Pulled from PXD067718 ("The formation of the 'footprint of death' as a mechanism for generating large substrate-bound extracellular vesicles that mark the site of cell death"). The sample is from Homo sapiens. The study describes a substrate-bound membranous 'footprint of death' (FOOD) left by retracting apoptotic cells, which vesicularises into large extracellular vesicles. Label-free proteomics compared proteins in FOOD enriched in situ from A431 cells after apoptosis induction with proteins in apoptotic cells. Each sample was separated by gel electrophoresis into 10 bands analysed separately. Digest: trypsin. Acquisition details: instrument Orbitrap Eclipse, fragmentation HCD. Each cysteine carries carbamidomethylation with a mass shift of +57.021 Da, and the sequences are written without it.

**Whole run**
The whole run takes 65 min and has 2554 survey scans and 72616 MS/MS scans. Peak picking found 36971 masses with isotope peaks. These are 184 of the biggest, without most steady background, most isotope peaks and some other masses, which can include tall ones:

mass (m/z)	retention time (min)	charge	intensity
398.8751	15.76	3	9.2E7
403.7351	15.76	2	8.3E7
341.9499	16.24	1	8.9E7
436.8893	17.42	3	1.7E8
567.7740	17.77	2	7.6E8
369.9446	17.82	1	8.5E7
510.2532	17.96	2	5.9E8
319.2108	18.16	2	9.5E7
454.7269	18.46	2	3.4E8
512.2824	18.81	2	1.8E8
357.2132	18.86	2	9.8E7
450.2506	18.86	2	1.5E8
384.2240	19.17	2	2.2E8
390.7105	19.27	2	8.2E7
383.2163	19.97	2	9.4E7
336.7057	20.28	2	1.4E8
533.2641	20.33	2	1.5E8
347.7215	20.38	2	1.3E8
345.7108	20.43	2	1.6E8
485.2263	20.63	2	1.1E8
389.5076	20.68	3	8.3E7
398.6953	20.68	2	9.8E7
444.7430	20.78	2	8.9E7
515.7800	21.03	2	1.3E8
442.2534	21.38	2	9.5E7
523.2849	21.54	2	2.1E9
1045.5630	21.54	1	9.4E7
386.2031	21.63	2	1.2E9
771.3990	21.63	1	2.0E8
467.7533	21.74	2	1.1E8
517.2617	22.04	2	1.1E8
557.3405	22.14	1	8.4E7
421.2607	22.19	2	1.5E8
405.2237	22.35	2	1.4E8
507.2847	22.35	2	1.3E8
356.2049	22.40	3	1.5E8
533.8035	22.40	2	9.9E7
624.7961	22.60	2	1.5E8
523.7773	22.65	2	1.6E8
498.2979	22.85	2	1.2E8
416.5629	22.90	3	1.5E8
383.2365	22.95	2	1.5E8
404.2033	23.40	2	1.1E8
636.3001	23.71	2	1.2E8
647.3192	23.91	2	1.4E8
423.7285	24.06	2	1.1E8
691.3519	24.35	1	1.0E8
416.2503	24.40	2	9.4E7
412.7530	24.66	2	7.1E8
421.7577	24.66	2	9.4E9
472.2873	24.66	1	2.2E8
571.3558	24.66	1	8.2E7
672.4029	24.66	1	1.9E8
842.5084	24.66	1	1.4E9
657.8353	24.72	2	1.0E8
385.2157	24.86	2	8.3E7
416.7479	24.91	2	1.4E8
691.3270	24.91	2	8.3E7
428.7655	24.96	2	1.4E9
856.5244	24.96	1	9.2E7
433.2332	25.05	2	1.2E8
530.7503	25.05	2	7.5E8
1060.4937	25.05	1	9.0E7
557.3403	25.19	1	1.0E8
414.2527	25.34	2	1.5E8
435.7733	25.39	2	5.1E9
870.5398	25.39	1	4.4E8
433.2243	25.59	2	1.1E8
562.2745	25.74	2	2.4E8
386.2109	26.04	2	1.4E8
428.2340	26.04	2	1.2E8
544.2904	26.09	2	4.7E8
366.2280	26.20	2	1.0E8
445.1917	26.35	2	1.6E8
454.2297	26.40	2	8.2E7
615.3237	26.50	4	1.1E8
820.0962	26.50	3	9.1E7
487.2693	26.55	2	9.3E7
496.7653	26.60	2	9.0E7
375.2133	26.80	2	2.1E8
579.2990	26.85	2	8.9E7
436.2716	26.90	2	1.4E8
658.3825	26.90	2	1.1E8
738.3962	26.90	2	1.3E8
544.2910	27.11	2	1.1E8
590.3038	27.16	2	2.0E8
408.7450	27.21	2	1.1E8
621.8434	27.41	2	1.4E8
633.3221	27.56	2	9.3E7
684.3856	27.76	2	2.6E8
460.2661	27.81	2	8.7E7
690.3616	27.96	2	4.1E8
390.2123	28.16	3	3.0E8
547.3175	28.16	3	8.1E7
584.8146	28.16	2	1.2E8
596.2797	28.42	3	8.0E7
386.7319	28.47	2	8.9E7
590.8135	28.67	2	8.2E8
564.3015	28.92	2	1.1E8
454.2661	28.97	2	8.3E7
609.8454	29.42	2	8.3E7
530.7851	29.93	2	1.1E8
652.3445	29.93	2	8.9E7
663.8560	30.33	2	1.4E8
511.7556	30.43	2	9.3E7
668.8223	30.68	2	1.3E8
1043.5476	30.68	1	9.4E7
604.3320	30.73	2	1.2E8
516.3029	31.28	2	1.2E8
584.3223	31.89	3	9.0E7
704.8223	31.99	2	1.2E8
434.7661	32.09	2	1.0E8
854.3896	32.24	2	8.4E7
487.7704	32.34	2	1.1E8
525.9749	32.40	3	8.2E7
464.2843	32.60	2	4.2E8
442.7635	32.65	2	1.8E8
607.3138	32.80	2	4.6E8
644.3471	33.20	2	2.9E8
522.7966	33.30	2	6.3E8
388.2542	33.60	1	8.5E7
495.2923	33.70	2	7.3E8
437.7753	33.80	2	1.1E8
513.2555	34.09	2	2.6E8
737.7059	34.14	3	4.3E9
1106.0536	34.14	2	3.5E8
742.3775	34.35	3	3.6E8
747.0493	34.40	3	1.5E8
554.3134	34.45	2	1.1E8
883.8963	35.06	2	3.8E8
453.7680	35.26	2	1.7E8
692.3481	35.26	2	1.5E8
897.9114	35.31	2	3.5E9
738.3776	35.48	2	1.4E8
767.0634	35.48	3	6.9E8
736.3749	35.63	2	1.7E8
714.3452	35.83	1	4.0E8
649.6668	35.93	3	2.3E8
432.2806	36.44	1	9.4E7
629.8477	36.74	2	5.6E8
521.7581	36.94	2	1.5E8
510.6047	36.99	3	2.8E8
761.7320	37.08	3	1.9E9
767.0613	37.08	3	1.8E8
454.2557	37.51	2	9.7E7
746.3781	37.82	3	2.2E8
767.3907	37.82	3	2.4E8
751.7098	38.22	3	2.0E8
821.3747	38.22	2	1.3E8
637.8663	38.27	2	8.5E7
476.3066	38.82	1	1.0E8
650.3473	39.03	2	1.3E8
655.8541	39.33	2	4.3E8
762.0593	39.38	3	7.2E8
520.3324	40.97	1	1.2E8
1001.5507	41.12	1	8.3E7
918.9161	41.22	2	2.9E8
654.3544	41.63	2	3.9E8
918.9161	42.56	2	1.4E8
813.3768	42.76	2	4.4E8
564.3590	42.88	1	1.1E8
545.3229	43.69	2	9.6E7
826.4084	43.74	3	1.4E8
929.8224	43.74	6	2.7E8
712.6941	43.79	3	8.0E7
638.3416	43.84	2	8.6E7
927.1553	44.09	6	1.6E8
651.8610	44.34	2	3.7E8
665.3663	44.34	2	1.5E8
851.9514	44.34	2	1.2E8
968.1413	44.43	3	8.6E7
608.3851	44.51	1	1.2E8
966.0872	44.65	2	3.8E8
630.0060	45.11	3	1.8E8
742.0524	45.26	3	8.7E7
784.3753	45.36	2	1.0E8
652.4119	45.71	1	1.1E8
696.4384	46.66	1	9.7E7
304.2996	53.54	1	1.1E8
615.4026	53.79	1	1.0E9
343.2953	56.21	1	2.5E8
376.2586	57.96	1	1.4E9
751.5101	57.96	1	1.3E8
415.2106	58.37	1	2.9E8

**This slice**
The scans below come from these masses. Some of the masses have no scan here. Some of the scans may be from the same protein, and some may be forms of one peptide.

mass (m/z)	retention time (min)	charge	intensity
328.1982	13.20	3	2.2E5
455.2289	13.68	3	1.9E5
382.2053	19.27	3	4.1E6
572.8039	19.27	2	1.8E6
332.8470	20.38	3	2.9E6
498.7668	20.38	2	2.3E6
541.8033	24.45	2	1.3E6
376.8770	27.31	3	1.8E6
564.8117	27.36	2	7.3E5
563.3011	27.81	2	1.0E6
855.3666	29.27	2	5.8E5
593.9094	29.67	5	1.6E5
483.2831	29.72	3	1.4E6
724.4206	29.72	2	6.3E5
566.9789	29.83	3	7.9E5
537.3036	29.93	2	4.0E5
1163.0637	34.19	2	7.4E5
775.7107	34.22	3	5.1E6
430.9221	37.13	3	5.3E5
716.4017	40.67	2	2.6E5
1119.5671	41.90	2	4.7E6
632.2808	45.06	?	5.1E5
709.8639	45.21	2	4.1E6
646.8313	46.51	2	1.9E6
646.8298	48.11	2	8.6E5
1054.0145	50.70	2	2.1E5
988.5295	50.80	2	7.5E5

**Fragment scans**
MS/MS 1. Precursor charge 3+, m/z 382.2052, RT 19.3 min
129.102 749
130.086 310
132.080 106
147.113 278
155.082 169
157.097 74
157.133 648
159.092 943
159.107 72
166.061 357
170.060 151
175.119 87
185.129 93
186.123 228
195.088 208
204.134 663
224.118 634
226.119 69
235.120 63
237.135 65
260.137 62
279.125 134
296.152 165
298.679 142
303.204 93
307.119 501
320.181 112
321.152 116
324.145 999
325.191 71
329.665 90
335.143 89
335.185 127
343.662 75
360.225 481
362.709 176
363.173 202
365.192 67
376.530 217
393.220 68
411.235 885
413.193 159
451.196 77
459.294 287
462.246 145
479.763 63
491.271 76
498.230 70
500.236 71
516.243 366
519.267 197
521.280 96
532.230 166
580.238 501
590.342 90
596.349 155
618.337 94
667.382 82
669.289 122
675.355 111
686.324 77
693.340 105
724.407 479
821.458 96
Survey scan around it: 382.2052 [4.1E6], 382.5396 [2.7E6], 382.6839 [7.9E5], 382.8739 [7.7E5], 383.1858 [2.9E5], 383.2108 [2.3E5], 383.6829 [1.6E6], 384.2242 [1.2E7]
Fragment ions: 129.102 y1-H2O; 130.086 y1-NH3; 147.113 y1; 155.082 PG internal; 157.097 VG internal; 159.092 immonium W; 186.123 y2-H2O; 204.134 y2; 226.119 PGA internal; 235.120 HP internal; 237.135 HV internal; 296.152 a2; 298.679 y6^2; 303.204 y3; 320.181 y10^3; 324.145 b2; 343.662 b6^2; 360.225 y4; 362.709 y8^2; 365.192 GAHV internal; 376.530 parent-NH3^3; 411.235 y9^2; 459.294 y5; 462.246 PGAHV internal; 479.763 y10^2; 519.267 PGAHVG internal; 596.349 y6; 667.382 y7; 686.324 b6; 724.407 y8; 821.458 y9
Peptide: WHPGAHVGVGK [0.99]
Protein: Large ribosomal subunit protein bL27m (MRPL27, Q9P0M9)

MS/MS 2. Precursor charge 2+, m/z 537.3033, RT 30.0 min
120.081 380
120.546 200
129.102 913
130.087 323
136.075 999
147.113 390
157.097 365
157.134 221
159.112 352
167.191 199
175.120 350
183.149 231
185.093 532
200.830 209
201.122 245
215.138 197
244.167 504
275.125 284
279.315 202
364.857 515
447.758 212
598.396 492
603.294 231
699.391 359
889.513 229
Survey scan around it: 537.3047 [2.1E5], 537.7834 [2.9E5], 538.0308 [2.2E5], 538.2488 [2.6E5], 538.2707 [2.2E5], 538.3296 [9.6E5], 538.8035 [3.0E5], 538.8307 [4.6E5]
Fragment ions: none
Peptide: no confident match

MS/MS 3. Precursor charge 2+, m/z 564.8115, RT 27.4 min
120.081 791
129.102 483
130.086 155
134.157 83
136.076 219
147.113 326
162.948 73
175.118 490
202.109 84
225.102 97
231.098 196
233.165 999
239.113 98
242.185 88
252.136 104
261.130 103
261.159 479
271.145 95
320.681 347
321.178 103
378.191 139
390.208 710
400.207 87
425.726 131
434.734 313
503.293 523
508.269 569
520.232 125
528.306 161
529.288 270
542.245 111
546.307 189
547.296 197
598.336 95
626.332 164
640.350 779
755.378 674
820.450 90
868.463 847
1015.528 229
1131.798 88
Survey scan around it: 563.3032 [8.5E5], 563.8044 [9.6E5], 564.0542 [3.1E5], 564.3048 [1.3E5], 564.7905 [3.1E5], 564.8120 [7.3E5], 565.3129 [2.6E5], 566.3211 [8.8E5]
Fragment ions: 120.081 immonium F; 175.118 y1; 233.165 a2; 261.159 b2; 320.681 y6^2; 378.191 y7^2; 390.208 y4; 425.726 y8-H2O^2; 434.734 y8^2; 503.293 y5; 508.269 y9^2; 598.336 a5; 626.332 b5; 640.350 y6; 755.378 y7; 868.463 y8; 1015.528 y9
Peptide: IFLDHIGGTR [0.99]
Protein: Protein yippee-like 5 (YPEL5, P62699)

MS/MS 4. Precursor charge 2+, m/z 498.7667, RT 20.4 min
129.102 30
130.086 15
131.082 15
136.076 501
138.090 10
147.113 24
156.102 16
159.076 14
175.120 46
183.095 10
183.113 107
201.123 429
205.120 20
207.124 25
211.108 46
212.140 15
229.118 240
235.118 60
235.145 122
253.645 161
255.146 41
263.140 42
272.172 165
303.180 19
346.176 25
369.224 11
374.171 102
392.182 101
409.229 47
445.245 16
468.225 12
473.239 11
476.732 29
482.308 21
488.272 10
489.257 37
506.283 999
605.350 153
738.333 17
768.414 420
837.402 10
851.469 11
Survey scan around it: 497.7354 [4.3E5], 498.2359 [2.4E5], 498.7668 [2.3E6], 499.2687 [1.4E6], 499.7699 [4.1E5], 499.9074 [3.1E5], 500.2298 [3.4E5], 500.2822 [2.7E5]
Fragment ions: 136.076 immonium Y; 175.120 y1; 201.123 a2; 207.124 PH-CO internal; 211.108 b2-H2O; 229.118 b2; 235.118 PH internal; 235.145 VY-CO internal; 253.645 y4^2; 255.146 y2-NH3; 263.140 VY internal; 272.172 y2; 303.180 y5^2; 374.171 b3-H2O; 392.182 b3; 409.229 y3; 473.239 b4-H2O; 488.272 y4-H2O; 489.257 y4-NH3; 506.283 y4; 605.350 y5; 768.414 y6
Peptide: EVYVPHPR [0.99]
Protein: Large ribosomal subunit protein bL27m (MRPL27, Q9P0M9)

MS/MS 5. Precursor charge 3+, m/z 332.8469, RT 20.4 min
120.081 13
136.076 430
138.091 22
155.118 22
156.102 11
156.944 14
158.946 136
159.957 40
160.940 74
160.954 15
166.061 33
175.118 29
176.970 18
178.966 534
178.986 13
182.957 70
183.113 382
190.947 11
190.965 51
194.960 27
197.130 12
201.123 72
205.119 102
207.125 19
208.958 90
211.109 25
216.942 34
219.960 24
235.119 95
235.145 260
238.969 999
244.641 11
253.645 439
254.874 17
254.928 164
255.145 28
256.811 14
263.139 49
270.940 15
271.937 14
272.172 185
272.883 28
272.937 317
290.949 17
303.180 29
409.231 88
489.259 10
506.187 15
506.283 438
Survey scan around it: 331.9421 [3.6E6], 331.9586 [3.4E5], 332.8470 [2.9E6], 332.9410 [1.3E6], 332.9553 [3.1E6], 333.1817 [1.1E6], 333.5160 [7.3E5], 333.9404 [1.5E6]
The same neutral mass as scan 4, in a different charge state and at about the same time. Recurring here: that scan's y1, y2, y3, y4, y4^2 and y5^2.
Fragment ions: 136.076 immonium Y; 175.118 y1; 201.123 a2; 205.119 y3^2; 211.109 b2-H2O; 253.645 y4^2; 255.145 y2-NH3; 256.811 y6^3; 272.172 y2; 303.180 y5^2; 409.231 y3; 489.259 y4-NH3; 506.283 y4
Peptide: EVYVPHPR [0.99]
Protein: Large ribosomal subunit protein bL27m (MRPL27, Q9P0M9)

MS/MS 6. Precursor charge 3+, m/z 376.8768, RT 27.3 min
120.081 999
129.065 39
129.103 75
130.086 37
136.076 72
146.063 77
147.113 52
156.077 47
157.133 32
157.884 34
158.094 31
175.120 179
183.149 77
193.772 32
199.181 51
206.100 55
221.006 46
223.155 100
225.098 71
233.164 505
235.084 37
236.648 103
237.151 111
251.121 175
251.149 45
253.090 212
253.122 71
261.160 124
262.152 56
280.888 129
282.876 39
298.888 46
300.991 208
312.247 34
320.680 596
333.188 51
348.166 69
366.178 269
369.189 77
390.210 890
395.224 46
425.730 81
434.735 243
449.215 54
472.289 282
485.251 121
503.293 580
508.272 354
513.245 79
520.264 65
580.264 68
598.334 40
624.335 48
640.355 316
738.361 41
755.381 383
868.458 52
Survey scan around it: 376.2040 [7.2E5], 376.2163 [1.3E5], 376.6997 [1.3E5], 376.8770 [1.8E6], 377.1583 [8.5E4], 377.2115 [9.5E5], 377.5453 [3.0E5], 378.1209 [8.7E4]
The same neutral mass as scan 3, in a different charge state and at about the same time. Shared peaks include that scan's y4, y5, y6, y6^2, y7, y8, y8^2 and y9^2.
Fragment ions: 120.081 immonium F; 158.094 y1-NH3; 175.120 y1; 223.155 HI-CO internal; 233.164 a2; 251.149 HI internal; 261.160 b2; 320.680 y6^2; 333.188 y3; 366.178 LDH internal; 369.189 y7-H2O^2; 390.210 y4; 425.730 y8-H2O^2; 434.735 y8^2; 503.293 y5; 508.272 y9^2; 513.245 FLDH internal; 640.355 y6; 738.361 y7-NH3; 755.381 y7; 868.458 y8
Peptide: IFLDHIGGTR [0.99]
Protein: Protein yippee-like 5 (YPEL5, P62699)

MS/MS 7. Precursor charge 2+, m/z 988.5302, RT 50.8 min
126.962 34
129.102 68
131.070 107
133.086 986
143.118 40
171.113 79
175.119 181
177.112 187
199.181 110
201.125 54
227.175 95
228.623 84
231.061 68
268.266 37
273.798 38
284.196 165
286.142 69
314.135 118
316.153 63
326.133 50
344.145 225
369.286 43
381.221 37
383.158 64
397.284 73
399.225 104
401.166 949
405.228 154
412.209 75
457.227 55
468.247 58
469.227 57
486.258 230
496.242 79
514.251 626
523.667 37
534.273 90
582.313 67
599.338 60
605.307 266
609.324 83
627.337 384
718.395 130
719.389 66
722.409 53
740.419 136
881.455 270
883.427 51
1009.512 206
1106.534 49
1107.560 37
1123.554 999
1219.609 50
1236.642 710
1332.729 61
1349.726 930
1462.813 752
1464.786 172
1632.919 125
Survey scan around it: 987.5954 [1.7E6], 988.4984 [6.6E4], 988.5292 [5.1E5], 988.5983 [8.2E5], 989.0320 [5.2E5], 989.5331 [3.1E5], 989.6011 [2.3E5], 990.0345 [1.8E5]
Fragment ions: 143.118 IG-CO internal; 171.113 IG internal; 175.119 y1; 199.181 II-CO internal; 227.175 II internal; 231.061 b2; 284.196 IGI internal; 286.142 DIG internal; 316.153 a3; 326.133 b3-H2O; 344.145 b3; 383.158 b4-H2O; 397.284 IGII internal; 399.225 DIGI internal; 401.166 b4; 405.228 y3; 486.258 a5; 496.242 b5-H2O; 514.251 b5; 534.273 y4; 599.338 a6; 605.307 y5; 609.324 b6-H2O; 627.337 b6; 718.395 y6; 722.409 b7-H2O; 740.419 b7; 881.455 y7; 1009.512 y8; 1106.534 y9-NH3; 1123.554 y9; 1219.609 y10-NH3; 1236.642 y10; 1349.726 y11; 1462.813 y12; 1632.919 y14
Peptide: DDIGIILINQYIAEMVR [0.99]
Protein: V-type proton ATPase subunit F (ATP6V1F, Q16864)

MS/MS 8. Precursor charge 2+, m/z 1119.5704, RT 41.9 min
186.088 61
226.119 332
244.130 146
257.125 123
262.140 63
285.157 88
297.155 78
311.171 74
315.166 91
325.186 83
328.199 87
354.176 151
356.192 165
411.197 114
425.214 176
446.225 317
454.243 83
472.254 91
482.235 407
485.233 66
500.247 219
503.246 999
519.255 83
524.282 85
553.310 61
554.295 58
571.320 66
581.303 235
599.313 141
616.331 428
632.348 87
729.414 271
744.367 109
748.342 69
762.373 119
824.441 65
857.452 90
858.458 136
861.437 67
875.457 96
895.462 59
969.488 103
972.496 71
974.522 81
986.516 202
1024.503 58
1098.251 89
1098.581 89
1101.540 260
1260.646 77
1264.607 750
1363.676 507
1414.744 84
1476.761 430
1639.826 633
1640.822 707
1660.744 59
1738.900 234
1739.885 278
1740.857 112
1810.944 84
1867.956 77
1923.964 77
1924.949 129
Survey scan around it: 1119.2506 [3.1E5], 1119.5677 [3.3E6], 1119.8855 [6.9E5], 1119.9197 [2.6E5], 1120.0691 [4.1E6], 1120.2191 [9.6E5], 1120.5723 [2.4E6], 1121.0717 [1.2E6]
Fragment ions: 186.088 AGG internal; 226.119 b3-H2O; 244.130 b3; 257.125 AGGA internal; 262.140 y2; 285.157 VAGG internal; 297.155 b4-H2O; 315.166 b4; 354.176 b5-H2O; 411.197 b6-H2O; 446.225 y4; 472.254 a7; 482.235 b7-H2O; 485.233 y5-H2O; 500.247 b7; 503.246 y5; 571.320 a8; 581.303 b8-H2O; 599.313 b8; 616.331 y6; 729.414 y7; 744.367 b9-H2O; 762.373 b9; 857.452 b10-H2O; 858.458 y8; 861.437 y15-NH3^2; 875.457 b10; 969.488 y9-NH3; 974.522 b11; 986.516 y9; 1101.540 y10; 1264.607 y11; 1363.676 y12; 1476.761 y13; 1639.826 y14; 1640.822 y14+i; 1738.900 y15; 1923.964 y18
Peptide: GSVAGGAVYLVYDQELLGPSDK [0.99]
Protein: MICOS complex subunit MIC13 (MICOS13, Q5XKP0)

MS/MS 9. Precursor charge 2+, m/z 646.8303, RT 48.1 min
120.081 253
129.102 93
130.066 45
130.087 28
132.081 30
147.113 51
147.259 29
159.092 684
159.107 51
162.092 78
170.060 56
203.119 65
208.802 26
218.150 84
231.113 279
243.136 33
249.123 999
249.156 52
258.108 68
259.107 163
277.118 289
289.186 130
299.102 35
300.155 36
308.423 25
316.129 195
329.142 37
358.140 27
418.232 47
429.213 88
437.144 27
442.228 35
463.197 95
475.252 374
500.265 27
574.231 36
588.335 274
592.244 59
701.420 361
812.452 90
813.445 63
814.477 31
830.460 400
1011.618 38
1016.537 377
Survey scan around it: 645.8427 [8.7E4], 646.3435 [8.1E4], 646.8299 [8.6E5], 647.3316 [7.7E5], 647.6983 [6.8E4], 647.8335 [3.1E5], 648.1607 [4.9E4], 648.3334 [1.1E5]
Fragment ions: 120.081 immonium F; 129.102 y1-H2O; 130.087 y1-NH3; 147.113 y1; 159.092 immonium W; 218.150 y2; 243.136 EL internal; 249.123 a2; 258.108 GEA internal; 259.107 b2-H2O; 277.118 b2; 289.186 y3; 300.155 IGE internal; 316.129 WE internal; 418.232 y4; 429.213 WEL internal; 463.197 b3; 475.252 y5; 500.265 y9-NH3^2; 574.231 b4-H2O; 588.335 y6; 592.244 b4; 701.420 y7; 812.452 y8-H2O; 813.445 y8-NH3; 830.460 y8; 1016.537 y9
Peptide: (ac)-SFWELIGEAAK [0.80]
Protein: Protein S100-A14 (S100A14, Q9HCY8), if the peptide is right

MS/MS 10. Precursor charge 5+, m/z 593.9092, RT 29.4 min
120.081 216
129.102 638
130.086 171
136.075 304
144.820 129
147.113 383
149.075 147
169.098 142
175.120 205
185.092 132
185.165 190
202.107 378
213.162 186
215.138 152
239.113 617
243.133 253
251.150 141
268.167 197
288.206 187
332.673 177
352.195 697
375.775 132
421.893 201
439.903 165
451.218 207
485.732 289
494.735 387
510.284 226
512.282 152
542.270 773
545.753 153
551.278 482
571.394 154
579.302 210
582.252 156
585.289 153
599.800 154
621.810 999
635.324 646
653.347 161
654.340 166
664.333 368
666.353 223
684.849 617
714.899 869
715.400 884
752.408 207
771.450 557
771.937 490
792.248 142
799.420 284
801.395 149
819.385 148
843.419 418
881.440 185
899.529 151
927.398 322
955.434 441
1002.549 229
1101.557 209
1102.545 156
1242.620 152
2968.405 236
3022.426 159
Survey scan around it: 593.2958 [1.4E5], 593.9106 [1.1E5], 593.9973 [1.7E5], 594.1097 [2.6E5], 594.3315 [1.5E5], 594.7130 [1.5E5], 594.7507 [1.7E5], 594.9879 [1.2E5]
Fragment ions: 129.102 y1-H2O; 130.086 y1-NH3; 136.075 immonium Y; 147.113 y1; 268.167 PAV internal; 332.673 y6^2; 451.218 b8^2; 485.732 b9-H2O^2; 494.735 b9^2; 542.270 b10-H2O^2; 551.278 b10^2; 599.800 b11^2; 621.810 y11^2; 635.324 b12^2; 664.333 y6; 684.849 b13^2; 799.420 y14^2; 801.395 y7; 1101.557 b10; 1242.620 y11
Peptide: HALDAHQQSIPAVLEIPSKEHPYDAAK [0.90]
Protein: V-type proton ATPase subunit F (ATP6V1F, Q16864)

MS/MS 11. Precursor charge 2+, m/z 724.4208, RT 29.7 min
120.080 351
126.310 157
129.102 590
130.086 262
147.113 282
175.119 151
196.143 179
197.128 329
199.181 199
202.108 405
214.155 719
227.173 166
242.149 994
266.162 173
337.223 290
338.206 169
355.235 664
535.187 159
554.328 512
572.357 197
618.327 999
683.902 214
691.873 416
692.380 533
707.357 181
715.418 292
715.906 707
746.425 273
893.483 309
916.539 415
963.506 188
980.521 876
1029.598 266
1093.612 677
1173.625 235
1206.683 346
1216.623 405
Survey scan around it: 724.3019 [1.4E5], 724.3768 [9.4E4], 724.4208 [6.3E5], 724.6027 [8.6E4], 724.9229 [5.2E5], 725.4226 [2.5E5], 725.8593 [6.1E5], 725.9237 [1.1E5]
Fragment ions: 120.080 immonium F; 129.102 y1-H2O; 130.086 y1-NH3; 147.113 y1; 197.128 PV internal; 199.181 LL-CO internal; 214.155 a2; 227.173 LL internal; 242.149 b2; 337.223 b3-H2O; 338.206 b3-NH3; 355.235 b3; 554.328 y5-CH4SO; 618.327 y5; 715.418 parent-H2O^2; 715.906 parent-NH3^2; 746.425 y6; 893.483 y7; 963.506 y8-NH3; 980.521 y8; 1093.612 y9; 1206.683 y10
Peptide: QLLLSFKPVM(ox)QK [0.99]
Protein: Eukaryotic translation initiation factor 4 gamma 2 (EIF4G2, P78344)

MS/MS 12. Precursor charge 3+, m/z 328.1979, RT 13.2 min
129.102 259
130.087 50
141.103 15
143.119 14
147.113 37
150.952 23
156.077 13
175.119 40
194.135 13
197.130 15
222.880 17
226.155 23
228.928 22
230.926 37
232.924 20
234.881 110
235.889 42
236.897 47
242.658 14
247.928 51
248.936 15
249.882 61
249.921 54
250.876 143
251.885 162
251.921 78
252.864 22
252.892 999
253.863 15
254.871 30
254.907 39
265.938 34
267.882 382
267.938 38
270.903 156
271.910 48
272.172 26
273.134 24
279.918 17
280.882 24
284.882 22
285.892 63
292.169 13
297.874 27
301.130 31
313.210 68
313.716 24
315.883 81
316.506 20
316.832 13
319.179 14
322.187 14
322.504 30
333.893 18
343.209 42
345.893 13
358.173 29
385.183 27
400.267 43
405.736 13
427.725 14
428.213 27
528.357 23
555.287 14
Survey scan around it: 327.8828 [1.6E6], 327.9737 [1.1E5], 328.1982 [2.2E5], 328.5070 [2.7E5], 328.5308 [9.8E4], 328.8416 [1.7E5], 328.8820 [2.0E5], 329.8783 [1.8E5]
Fragment ions: 175.119 y1; 272.172 y2; 313.210 y5^2; 358.173 b4; 400.267 y3; 528.357 y4
Peptide: GKGDPKKPR [0.90]
Protein: High mobility group protein B1 (HMGB1, P09429) (or a close relative)

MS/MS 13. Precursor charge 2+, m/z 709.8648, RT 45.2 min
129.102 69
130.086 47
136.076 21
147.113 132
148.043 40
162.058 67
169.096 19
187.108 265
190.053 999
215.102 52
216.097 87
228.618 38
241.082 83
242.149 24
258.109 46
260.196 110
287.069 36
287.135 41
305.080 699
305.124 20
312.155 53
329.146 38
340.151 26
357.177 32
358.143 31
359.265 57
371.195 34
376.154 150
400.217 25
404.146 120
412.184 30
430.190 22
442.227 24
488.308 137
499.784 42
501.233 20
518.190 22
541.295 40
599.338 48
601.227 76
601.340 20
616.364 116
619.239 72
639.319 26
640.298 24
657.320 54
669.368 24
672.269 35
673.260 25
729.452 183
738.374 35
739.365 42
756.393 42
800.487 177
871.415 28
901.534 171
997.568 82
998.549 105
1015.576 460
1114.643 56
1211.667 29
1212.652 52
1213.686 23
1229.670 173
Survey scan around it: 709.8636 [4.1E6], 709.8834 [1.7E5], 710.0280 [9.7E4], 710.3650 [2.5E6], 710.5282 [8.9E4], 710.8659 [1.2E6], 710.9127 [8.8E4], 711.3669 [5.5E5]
Fragment ions: 129.102 y1-H2O; 130.086 y1-NH3; 147.113 y1; 162.058 a1; 190.053 b1; 260.196 y2; 430.190 ADDK internal; 601.227 b5-H2O; 619.239 b5; 800.487 y7; 1211.667 y11-H2O; 1212.652 y11-NH3; 1229.670 y11
Peptide: (ac)-M(ox)ADDKDSLPKLK [0.55] or (ac)-M(ox)DADKDSLPKLK [0.30]
Protein: SLC35A4 upstream open reading frame protein (SLC35A4, L0R6Q1), if the peptide is right

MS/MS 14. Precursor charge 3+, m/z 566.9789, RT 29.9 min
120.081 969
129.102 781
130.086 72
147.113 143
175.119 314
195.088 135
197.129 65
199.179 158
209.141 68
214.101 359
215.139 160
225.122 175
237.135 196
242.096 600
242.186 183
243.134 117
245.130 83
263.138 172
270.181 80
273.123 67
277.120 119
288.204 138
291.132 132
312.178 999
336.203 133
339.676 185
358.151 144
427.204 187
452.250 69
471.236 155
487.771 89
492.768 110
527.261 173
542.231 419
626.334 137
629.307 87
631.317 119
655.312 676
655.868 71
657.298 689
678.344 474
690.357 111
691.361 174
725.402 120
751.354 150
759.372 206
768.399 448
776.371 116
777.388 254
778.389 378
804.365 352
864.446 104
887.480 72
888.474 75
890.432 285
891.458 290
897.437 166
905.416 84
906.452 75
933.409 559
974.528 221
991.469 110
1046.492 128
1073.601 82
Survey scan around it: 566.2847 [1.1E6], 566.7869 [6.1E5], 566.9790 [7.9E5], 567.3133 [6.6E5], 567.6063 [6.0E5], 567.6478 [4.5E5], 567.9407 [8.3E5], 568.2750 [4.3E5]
Fragment ions: 120.081 immonium F; 129.102 y1-H2O; 130.086 y1-NH3; 147.113 y1; 263.138 a2; 273.123 b2-H2O; 291.132 b2; 336.203 VHV internal; 339.676 y6^2; 452.250 y4; 487.771 y9^2; 527.261 b4; 626.334 b5; 678.344 y6; 725.402 b6; 768.399 b14-NH3^2; 974.528 y9; 1073.601 y10
Peptide: (ac)-TFVHVVPAKPEGTFK [0.85]
Protein: Large ribosomal subunit protein bL27m (MRPL27, Q9P0M9)

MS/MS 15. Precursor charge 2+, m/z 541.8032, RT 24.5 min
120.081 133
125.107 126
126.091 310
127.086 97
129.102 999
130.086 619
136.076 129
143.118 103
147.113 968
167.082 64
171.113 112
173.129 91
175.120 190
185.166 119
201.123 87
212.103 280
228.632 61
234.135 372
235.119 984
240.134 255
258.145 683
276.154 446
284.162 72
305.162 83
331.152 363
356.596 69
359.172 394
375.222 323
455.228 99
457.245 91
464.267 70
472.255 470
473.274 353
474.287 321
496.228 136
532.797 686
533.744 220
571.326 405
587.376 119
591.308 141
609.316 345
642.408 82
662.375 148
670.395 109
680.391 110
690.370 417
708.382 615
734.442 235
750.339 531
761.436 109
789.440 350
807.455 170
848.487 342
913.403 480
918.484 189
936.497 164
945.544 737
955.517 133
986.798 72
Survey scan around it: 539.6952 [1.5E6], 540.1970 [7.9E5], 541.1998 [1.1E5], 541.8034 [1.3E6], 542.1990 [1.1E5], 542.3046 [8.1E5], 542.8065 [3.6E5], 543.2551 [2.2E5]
Fragment ions: 120.081 immonium F; 129.102 y1-H2O; 130.086 y1-NH3; 147.113 y1; 212.103 PN internal; 235.119 b2; 258.145 y2-H2O; 276.154 y2; 305.162 b5^2; 331.152 b3-H2O; 359.172 PNF internal; 375.222 y3; 464.267 y8-H2O^2; 472.255 PNFL internal; 473.274 y8^2; 474.287 y4; 496.228 b4; 532.797 parent-H2O^2; 571.326 PNFLV internal; 587.376 y5; 591.308 b5-H2O; 609.316 b5; 670.395 PNFLVV internal; 680.391 a6; 690.370 b6-H2O; 708.382 b6; 734.442 y6; 789.440 b7-H2O; 807.455 b7; 848.487 y7; 918.484 b8-H2O; 936.497 b8; 945.544 y8
Peptide: HPNFLVVEK [0.99]
Protein: V-type proton ATPase subunit F (ATP6V1F, Q16864)

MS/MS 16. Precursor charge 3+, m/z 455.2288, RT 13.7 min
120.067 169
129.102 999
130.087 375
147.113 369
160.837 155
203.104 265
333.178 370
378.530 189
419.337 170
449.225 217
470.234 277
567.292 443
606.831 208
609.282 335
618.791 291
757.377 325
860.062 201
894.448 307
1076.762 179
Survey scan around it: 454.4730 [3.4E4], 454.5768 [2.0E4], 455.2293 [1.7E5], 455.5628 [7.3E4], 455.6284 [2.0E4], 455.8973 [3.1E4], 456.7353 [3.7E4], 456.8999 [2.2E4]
Fragment ions: 129.102 y1-H2O; 130.087 y1-NH3; 147.113 y1; 203.104 a2; 333.178 y3; 378.530 y9^3; 449.225 parent-H2O^3; 470.234 y4; 567.292 y9^2; 609.282 b10^2; 757.377 b6; 894.448 b7
Peptide: TEERQLHHGEK [0.99]
Protein: Semenogelin-2 (SEMG2, Q02383)

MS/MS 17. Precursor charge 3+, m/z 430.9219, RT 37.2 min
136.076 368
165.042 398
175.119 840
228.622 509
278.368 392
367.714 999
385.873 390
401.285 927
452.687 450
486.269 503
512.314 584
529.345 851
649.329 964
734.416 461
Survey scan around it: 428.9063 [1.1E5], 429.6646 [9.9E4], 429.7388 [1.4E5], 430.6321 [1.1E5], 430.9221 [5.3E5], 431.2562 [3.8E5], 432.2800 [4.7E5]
Fragment ions: 136.076 immonium Y; 175.119 y1; 401.285 y3; 486.269 b4; 512.314 y4-NH3; 529.345 y4; 649.329 b5
Peptide: TLRDYLQLLR [0.90]
Protein: SLC35A4 upstream open reading frame protein (SLC35A4, L0R6Q1)

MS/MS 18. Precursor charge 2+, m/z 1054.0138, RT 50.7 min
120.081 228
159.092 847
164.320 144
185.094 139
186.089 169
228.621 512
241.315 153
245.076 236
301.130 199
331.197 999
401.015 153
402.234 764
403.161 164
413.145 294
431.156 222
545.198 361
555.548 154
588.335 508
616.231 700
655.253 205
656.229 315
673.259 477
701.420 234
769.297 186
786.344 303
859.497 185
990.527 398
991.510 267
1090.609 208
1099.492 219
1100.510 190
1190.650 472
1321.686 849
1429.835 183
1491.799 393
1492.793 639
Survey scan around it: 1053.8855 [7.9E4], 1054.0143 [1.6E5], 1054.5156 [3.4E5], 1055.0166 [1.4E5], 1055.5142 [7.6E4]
Fragment ions: 159.092 immonium W; 185.094 PS internal; 186.089 NA internal; 245.076 b2; 301.130 WN internal; 331.197 y3; 402.234 y4; 403.161 a3; 413.145 b3-H2O; 431.156 b3; 545.198 b4; 588.335 y6; 616.231 b5; 655.253 b6-H2O; 656.229 b6-NH3; 673.259 b6; 701.420 y7; 786.344 b7; 859.497 y9; 990.527 y10; 1099.492 b10-H2O; 1190.650 y12; 1321.686 y13; 1491.799 y15; 1492.793 y15+i
Peptide: (ac)-DSWNAGIMTVMSALSVAPSK [0.80]
Protein: MICOS complex subunit MIC13 (MICOS13, Q5XKP0), if the peptide is right

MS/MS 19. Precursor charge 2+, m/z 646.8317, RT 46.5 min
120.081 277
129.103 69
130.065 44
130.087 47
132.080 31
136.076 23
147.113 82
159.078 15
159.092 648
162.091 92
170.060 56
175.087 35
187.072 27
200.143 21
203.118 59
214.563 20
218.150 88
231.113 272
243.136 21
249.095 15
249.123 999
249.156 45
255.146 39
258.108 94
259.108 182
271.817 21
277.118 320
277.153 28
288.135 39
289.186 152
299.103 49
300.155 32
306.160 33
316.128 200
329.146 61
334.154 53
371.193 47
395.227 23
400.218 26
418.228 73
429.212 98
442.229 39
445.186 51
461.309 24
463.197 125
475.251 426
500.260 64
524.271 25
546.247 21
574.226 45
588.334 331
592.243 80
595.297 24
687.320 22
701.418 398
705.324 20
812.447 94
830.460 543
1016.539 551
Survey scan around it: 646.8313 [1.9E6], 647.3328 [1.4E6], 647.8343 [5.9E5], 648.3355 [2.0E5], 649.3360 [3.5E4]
Fragment ions: 120.081 immonium F; 129.103 y1-H2O; 130.087 y1-NH3; 147.113 y1; 159.092 immonium W; 187.072 GE internal; 218.150 y2; 249.123 a2; 258.108 GEA internal; 259.108 b2-H2O; 277.118 b2; 288.135 WE-CO internal; 289.186 y3; 300.155 IGE internal; 306.160 FW-CO internal; 316.128 WE internal; 329.146 GEAA internal; 334.154 FW internal; 371.193 IGEA internal; 400.218 y4-H2O; 418.228 y4; 429.212 WEL internal; 445.186 b3-H2O; 463.197 b3; 475.251 y5; 500.260 y9-NH3^2; 574.226 b4-H2O; 588.334 y6; 592.243 b4; 687.320 b5-H2O; 701.418 y7; 705.324 b5; 812.447 y8-H2O; 830.460 y8; 1016.539 y9
Peptide: (ac)-SFWELIGEAAK [0.70]
Protein: Protein S100-A14 (S100A14, Q9HCY8), if the peptide is right

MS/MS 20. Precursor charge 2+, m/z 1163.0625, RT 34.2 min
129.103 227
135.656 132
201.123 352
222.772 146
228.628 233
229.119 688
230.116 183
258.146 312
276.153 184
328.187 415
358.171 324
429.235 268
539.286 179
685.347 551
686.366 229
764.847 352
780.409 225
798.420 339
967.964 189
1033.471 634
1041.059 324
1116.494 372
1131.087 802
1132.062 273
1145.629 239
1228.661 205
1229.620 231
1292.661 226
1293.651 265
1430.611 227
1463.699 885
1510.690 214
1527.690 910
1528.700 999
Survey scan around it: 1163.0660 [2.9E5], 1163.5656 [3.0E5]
Fragment ions: 129.103 y1-H2O; 201.123 a2; 229.119 b2; 258.146 y2-H2O; 276.153 y2; 328.187 b3; 358.171 TQQ internal; 429.235 b4; 539.286 b5-H2O; 685.347 b6; 686.366 b12-H2O^2; 798.420 b7; 1033.471 y9; 1116.494 y10-CH4SO; 1145.629 b10; 1228.661 b11-CH4SO; 1292.661 b11; 1463.699 y13-CH4SO; 1510.690 y13-NH3; 1527.690 y13; 1528.700 y13+i
Peptide: DLVTQQLPHLM(ox)PSNCGLEEK [0.90]
Protein: Protein S100-A14 (S100A14, Q9HCY8)

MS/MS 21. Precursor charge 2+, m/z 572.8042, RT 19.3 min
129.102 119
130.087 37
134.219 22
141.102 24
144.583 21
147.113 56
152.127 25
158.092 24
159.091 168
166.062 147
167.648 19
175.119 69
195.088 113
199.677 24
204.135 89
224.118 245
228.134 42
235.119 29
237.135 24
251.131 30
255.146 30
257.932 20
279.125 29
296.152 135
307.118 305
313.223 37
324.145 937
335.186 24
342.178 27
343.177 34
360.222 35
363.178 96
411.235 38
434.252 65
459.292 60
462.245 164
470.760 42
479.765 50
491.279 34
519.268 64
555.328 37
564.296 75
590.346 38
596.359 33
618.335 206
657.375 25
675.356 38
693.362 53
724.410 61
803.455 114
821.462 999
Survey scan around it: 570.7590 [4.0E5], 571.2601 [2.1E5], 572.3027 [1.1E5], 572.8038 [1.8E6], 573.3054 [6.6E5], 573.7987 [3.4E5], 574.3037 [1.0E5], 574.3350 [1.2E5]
The same neutral mass as scan 1, in a different charge state and at about the same time. Recurring here: scan 1's y1, y2, y4, y5, y8, y9, y9^2 and y10^2.
Fragment ions: 129.102 y1-H2O; 130.087 y1-NH3; 147.113 y1; 159.091 immonium W; 204.135 y2; 235.119 HP internal; 237.135 HV internal; 296.152 a2; 324.145 b2; 360.222 y4; 363.178 HPGA internal; 411.235 y9^2; 459.292 y5; 462.245 PGAHV internal; 479.765 y10^2; 519.268 PGAHVG internal; 564.296 parent-NH3^2; 724.410 y8; 821.462 y9
Peptide: WHPGAHVGVGK [0.99]
Protein: Large ribosomal subunit protein bL27m (MRPL27, Q9P0M9)

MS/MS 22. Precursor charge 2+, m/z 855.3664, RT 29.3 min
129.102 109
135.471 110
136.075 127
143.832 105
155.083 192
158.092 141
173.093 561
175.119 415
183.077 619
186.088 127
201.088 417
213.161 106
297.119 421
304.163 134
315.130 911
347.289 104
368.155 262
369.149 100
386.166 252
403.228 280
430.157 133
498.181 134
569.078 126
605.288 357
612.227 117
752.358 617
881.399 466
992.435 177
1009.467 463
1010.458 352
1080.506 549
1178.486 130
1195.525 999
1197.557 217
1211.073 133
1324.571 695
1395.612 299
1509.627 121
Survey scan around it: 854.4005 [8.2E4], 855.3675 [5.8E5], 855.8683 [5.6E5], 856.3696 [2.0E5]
Fragment ions: 158.092 y1-NH3; 173.093 a2; 175.119 y1; 183.077 b2-H2O; 186.088 AN internal; 201.088 b2; 297.119 b3-H2O; 304.163 y2; 315.130 b3; 368.155 b4-H2O; 386.166 b4; 403.228 y3; 430.157 NAED internal; 498.181 b5-NH3; 605.288 y5; 612.227 b6-H2O; 752.358 y6; 881.399 y7; 992.435 y8-NH3; 1009.467 y8; 1080.506 y9; 1178.486 y10-NH3; 1195.525 y10; 1324.571 y11; 1395.612 y12; 1509.627 y13
Peptide: (ac)-SANAEDAQEFSDVER [0.80]
Protein: Protein S100-A14 (S100A14, Q9HCY8), if the peptide is right

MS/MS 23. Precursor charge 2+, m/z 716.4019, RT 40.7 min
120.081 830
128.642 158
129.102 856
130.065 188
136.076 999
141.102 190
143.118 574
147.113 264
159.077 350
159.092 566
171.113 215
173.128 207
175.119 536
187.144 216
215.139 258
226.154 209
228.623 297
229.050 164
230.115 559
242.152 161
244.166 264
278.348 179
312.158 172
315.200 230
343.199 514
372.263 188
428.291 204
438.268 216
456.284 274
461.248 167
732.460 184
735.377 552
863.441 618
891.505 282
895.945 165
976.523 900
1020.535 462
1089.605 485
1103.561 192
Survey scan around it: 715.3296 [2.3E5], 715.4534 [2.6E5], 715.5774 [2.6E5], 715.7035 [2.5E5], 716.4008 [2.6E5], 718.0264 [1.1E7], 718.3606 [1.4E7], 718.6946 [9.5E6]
Fragment ions: 120.081 immonium F; 159.077 b2; 175.119 y1; 230.115 b3; 242.152 LQ internal; 343.199 b4; 428.291 a5; 438.268 b5-H2O; 456.284 b5; 735.377 y6; 863.441 y7; 976.523 y8; 1089.605 y9
Peptide: TGALLLQGFIQDR [0.99]
Protein: Apoptosis regulator BAX (BAX, Q07812)

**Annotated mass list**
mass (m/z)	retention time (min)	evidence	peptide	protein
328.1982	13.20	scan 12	GKGDPKKPR	HMGB1 (or a close relative)
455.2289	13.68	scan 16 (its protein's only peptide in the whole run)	TEERQLHHGEK	SEMG2 (rests on one peptide)
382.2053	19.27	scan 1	WHPGAHVGVGK	MRPL27
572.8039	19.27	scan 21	WHPGAHVGVGK	MRPL27
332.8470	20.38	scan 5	EVYVPHPR	MRPL27
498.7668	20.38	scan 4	EVYVPHPR	MRPL27
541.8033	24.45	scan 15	HPNFLVVEK	ATP6V1F
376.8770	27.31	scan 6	IFLDHIGGTR	YPEL5
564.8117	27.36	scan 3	IFLDHIGGTR	YPEL5
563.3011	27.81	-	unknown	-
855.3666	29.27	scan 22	(ac)-SANAEDAQEFSDVER (uncertain)	S100A14, if the peptide is right
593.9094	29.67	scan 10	HALDAHQQSIPAVLEIPSKEHPYDAAK	ATP6V1F
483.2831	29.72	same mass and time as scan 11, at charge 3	QLLLSFKPVM(ox)QK	EIF4G2
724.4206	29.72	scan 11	QLLLSFKPVM(ox)QK	EIF4G2
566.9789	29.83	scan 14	(ac)-TFVHVVPAKPEGTFK	MRPL27
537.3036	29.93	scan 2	unknown	-
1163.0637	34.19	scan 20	DLVTQQLPHLM(ox)PSNCGLEEK	S100A14
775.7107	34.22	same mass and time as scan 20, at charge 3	DLVTQQLPHLM(ox)PSNCGLEEK	S100A14
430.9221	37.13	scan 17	TLRDYLQLLR	SLC35A4
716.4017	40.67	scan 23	TGALLLQGFIQDR	BAX
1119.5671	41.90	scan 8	GSVAGGAVYLVYDQELLGPSDK	MICOS13
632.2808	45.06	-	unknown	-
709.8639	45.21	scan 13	(ac)-M(ox)ADDKDSLPKLK (uncertain)	SLC35A4, if the peptide is right
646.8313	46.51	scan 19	(ac)-SFWELIGEAAK (uncertain)	S100A14, if the peptide is right
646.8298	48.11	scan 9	(ac)-SFWELIGEAAK (uncertain)	S100A14, if the peptide is right
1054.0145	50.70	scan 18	(ac)-DSWNAGIMTVMSALSVAPSK (uncertain)	MICOS13, if the peptide is right
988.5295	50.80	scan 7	DDIGIILINQYIAEMVR	ATP6V1F

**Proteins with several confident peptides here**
- Scans 1, 4, 5, 14 and 21: 3 peptides of Large ribosomal subunit protein bL27m (MRPL27, Q9P0M9). These scans cover residues 75-85, 102-109 and 129-143 of its 148 residues.
- Scans 7, 10 and 15: 3 peptides of V-type proton ATPase subunit F (ATP6V1F, Q16864). These scans cover residues 33-41 and 59-102 of its 119 residues.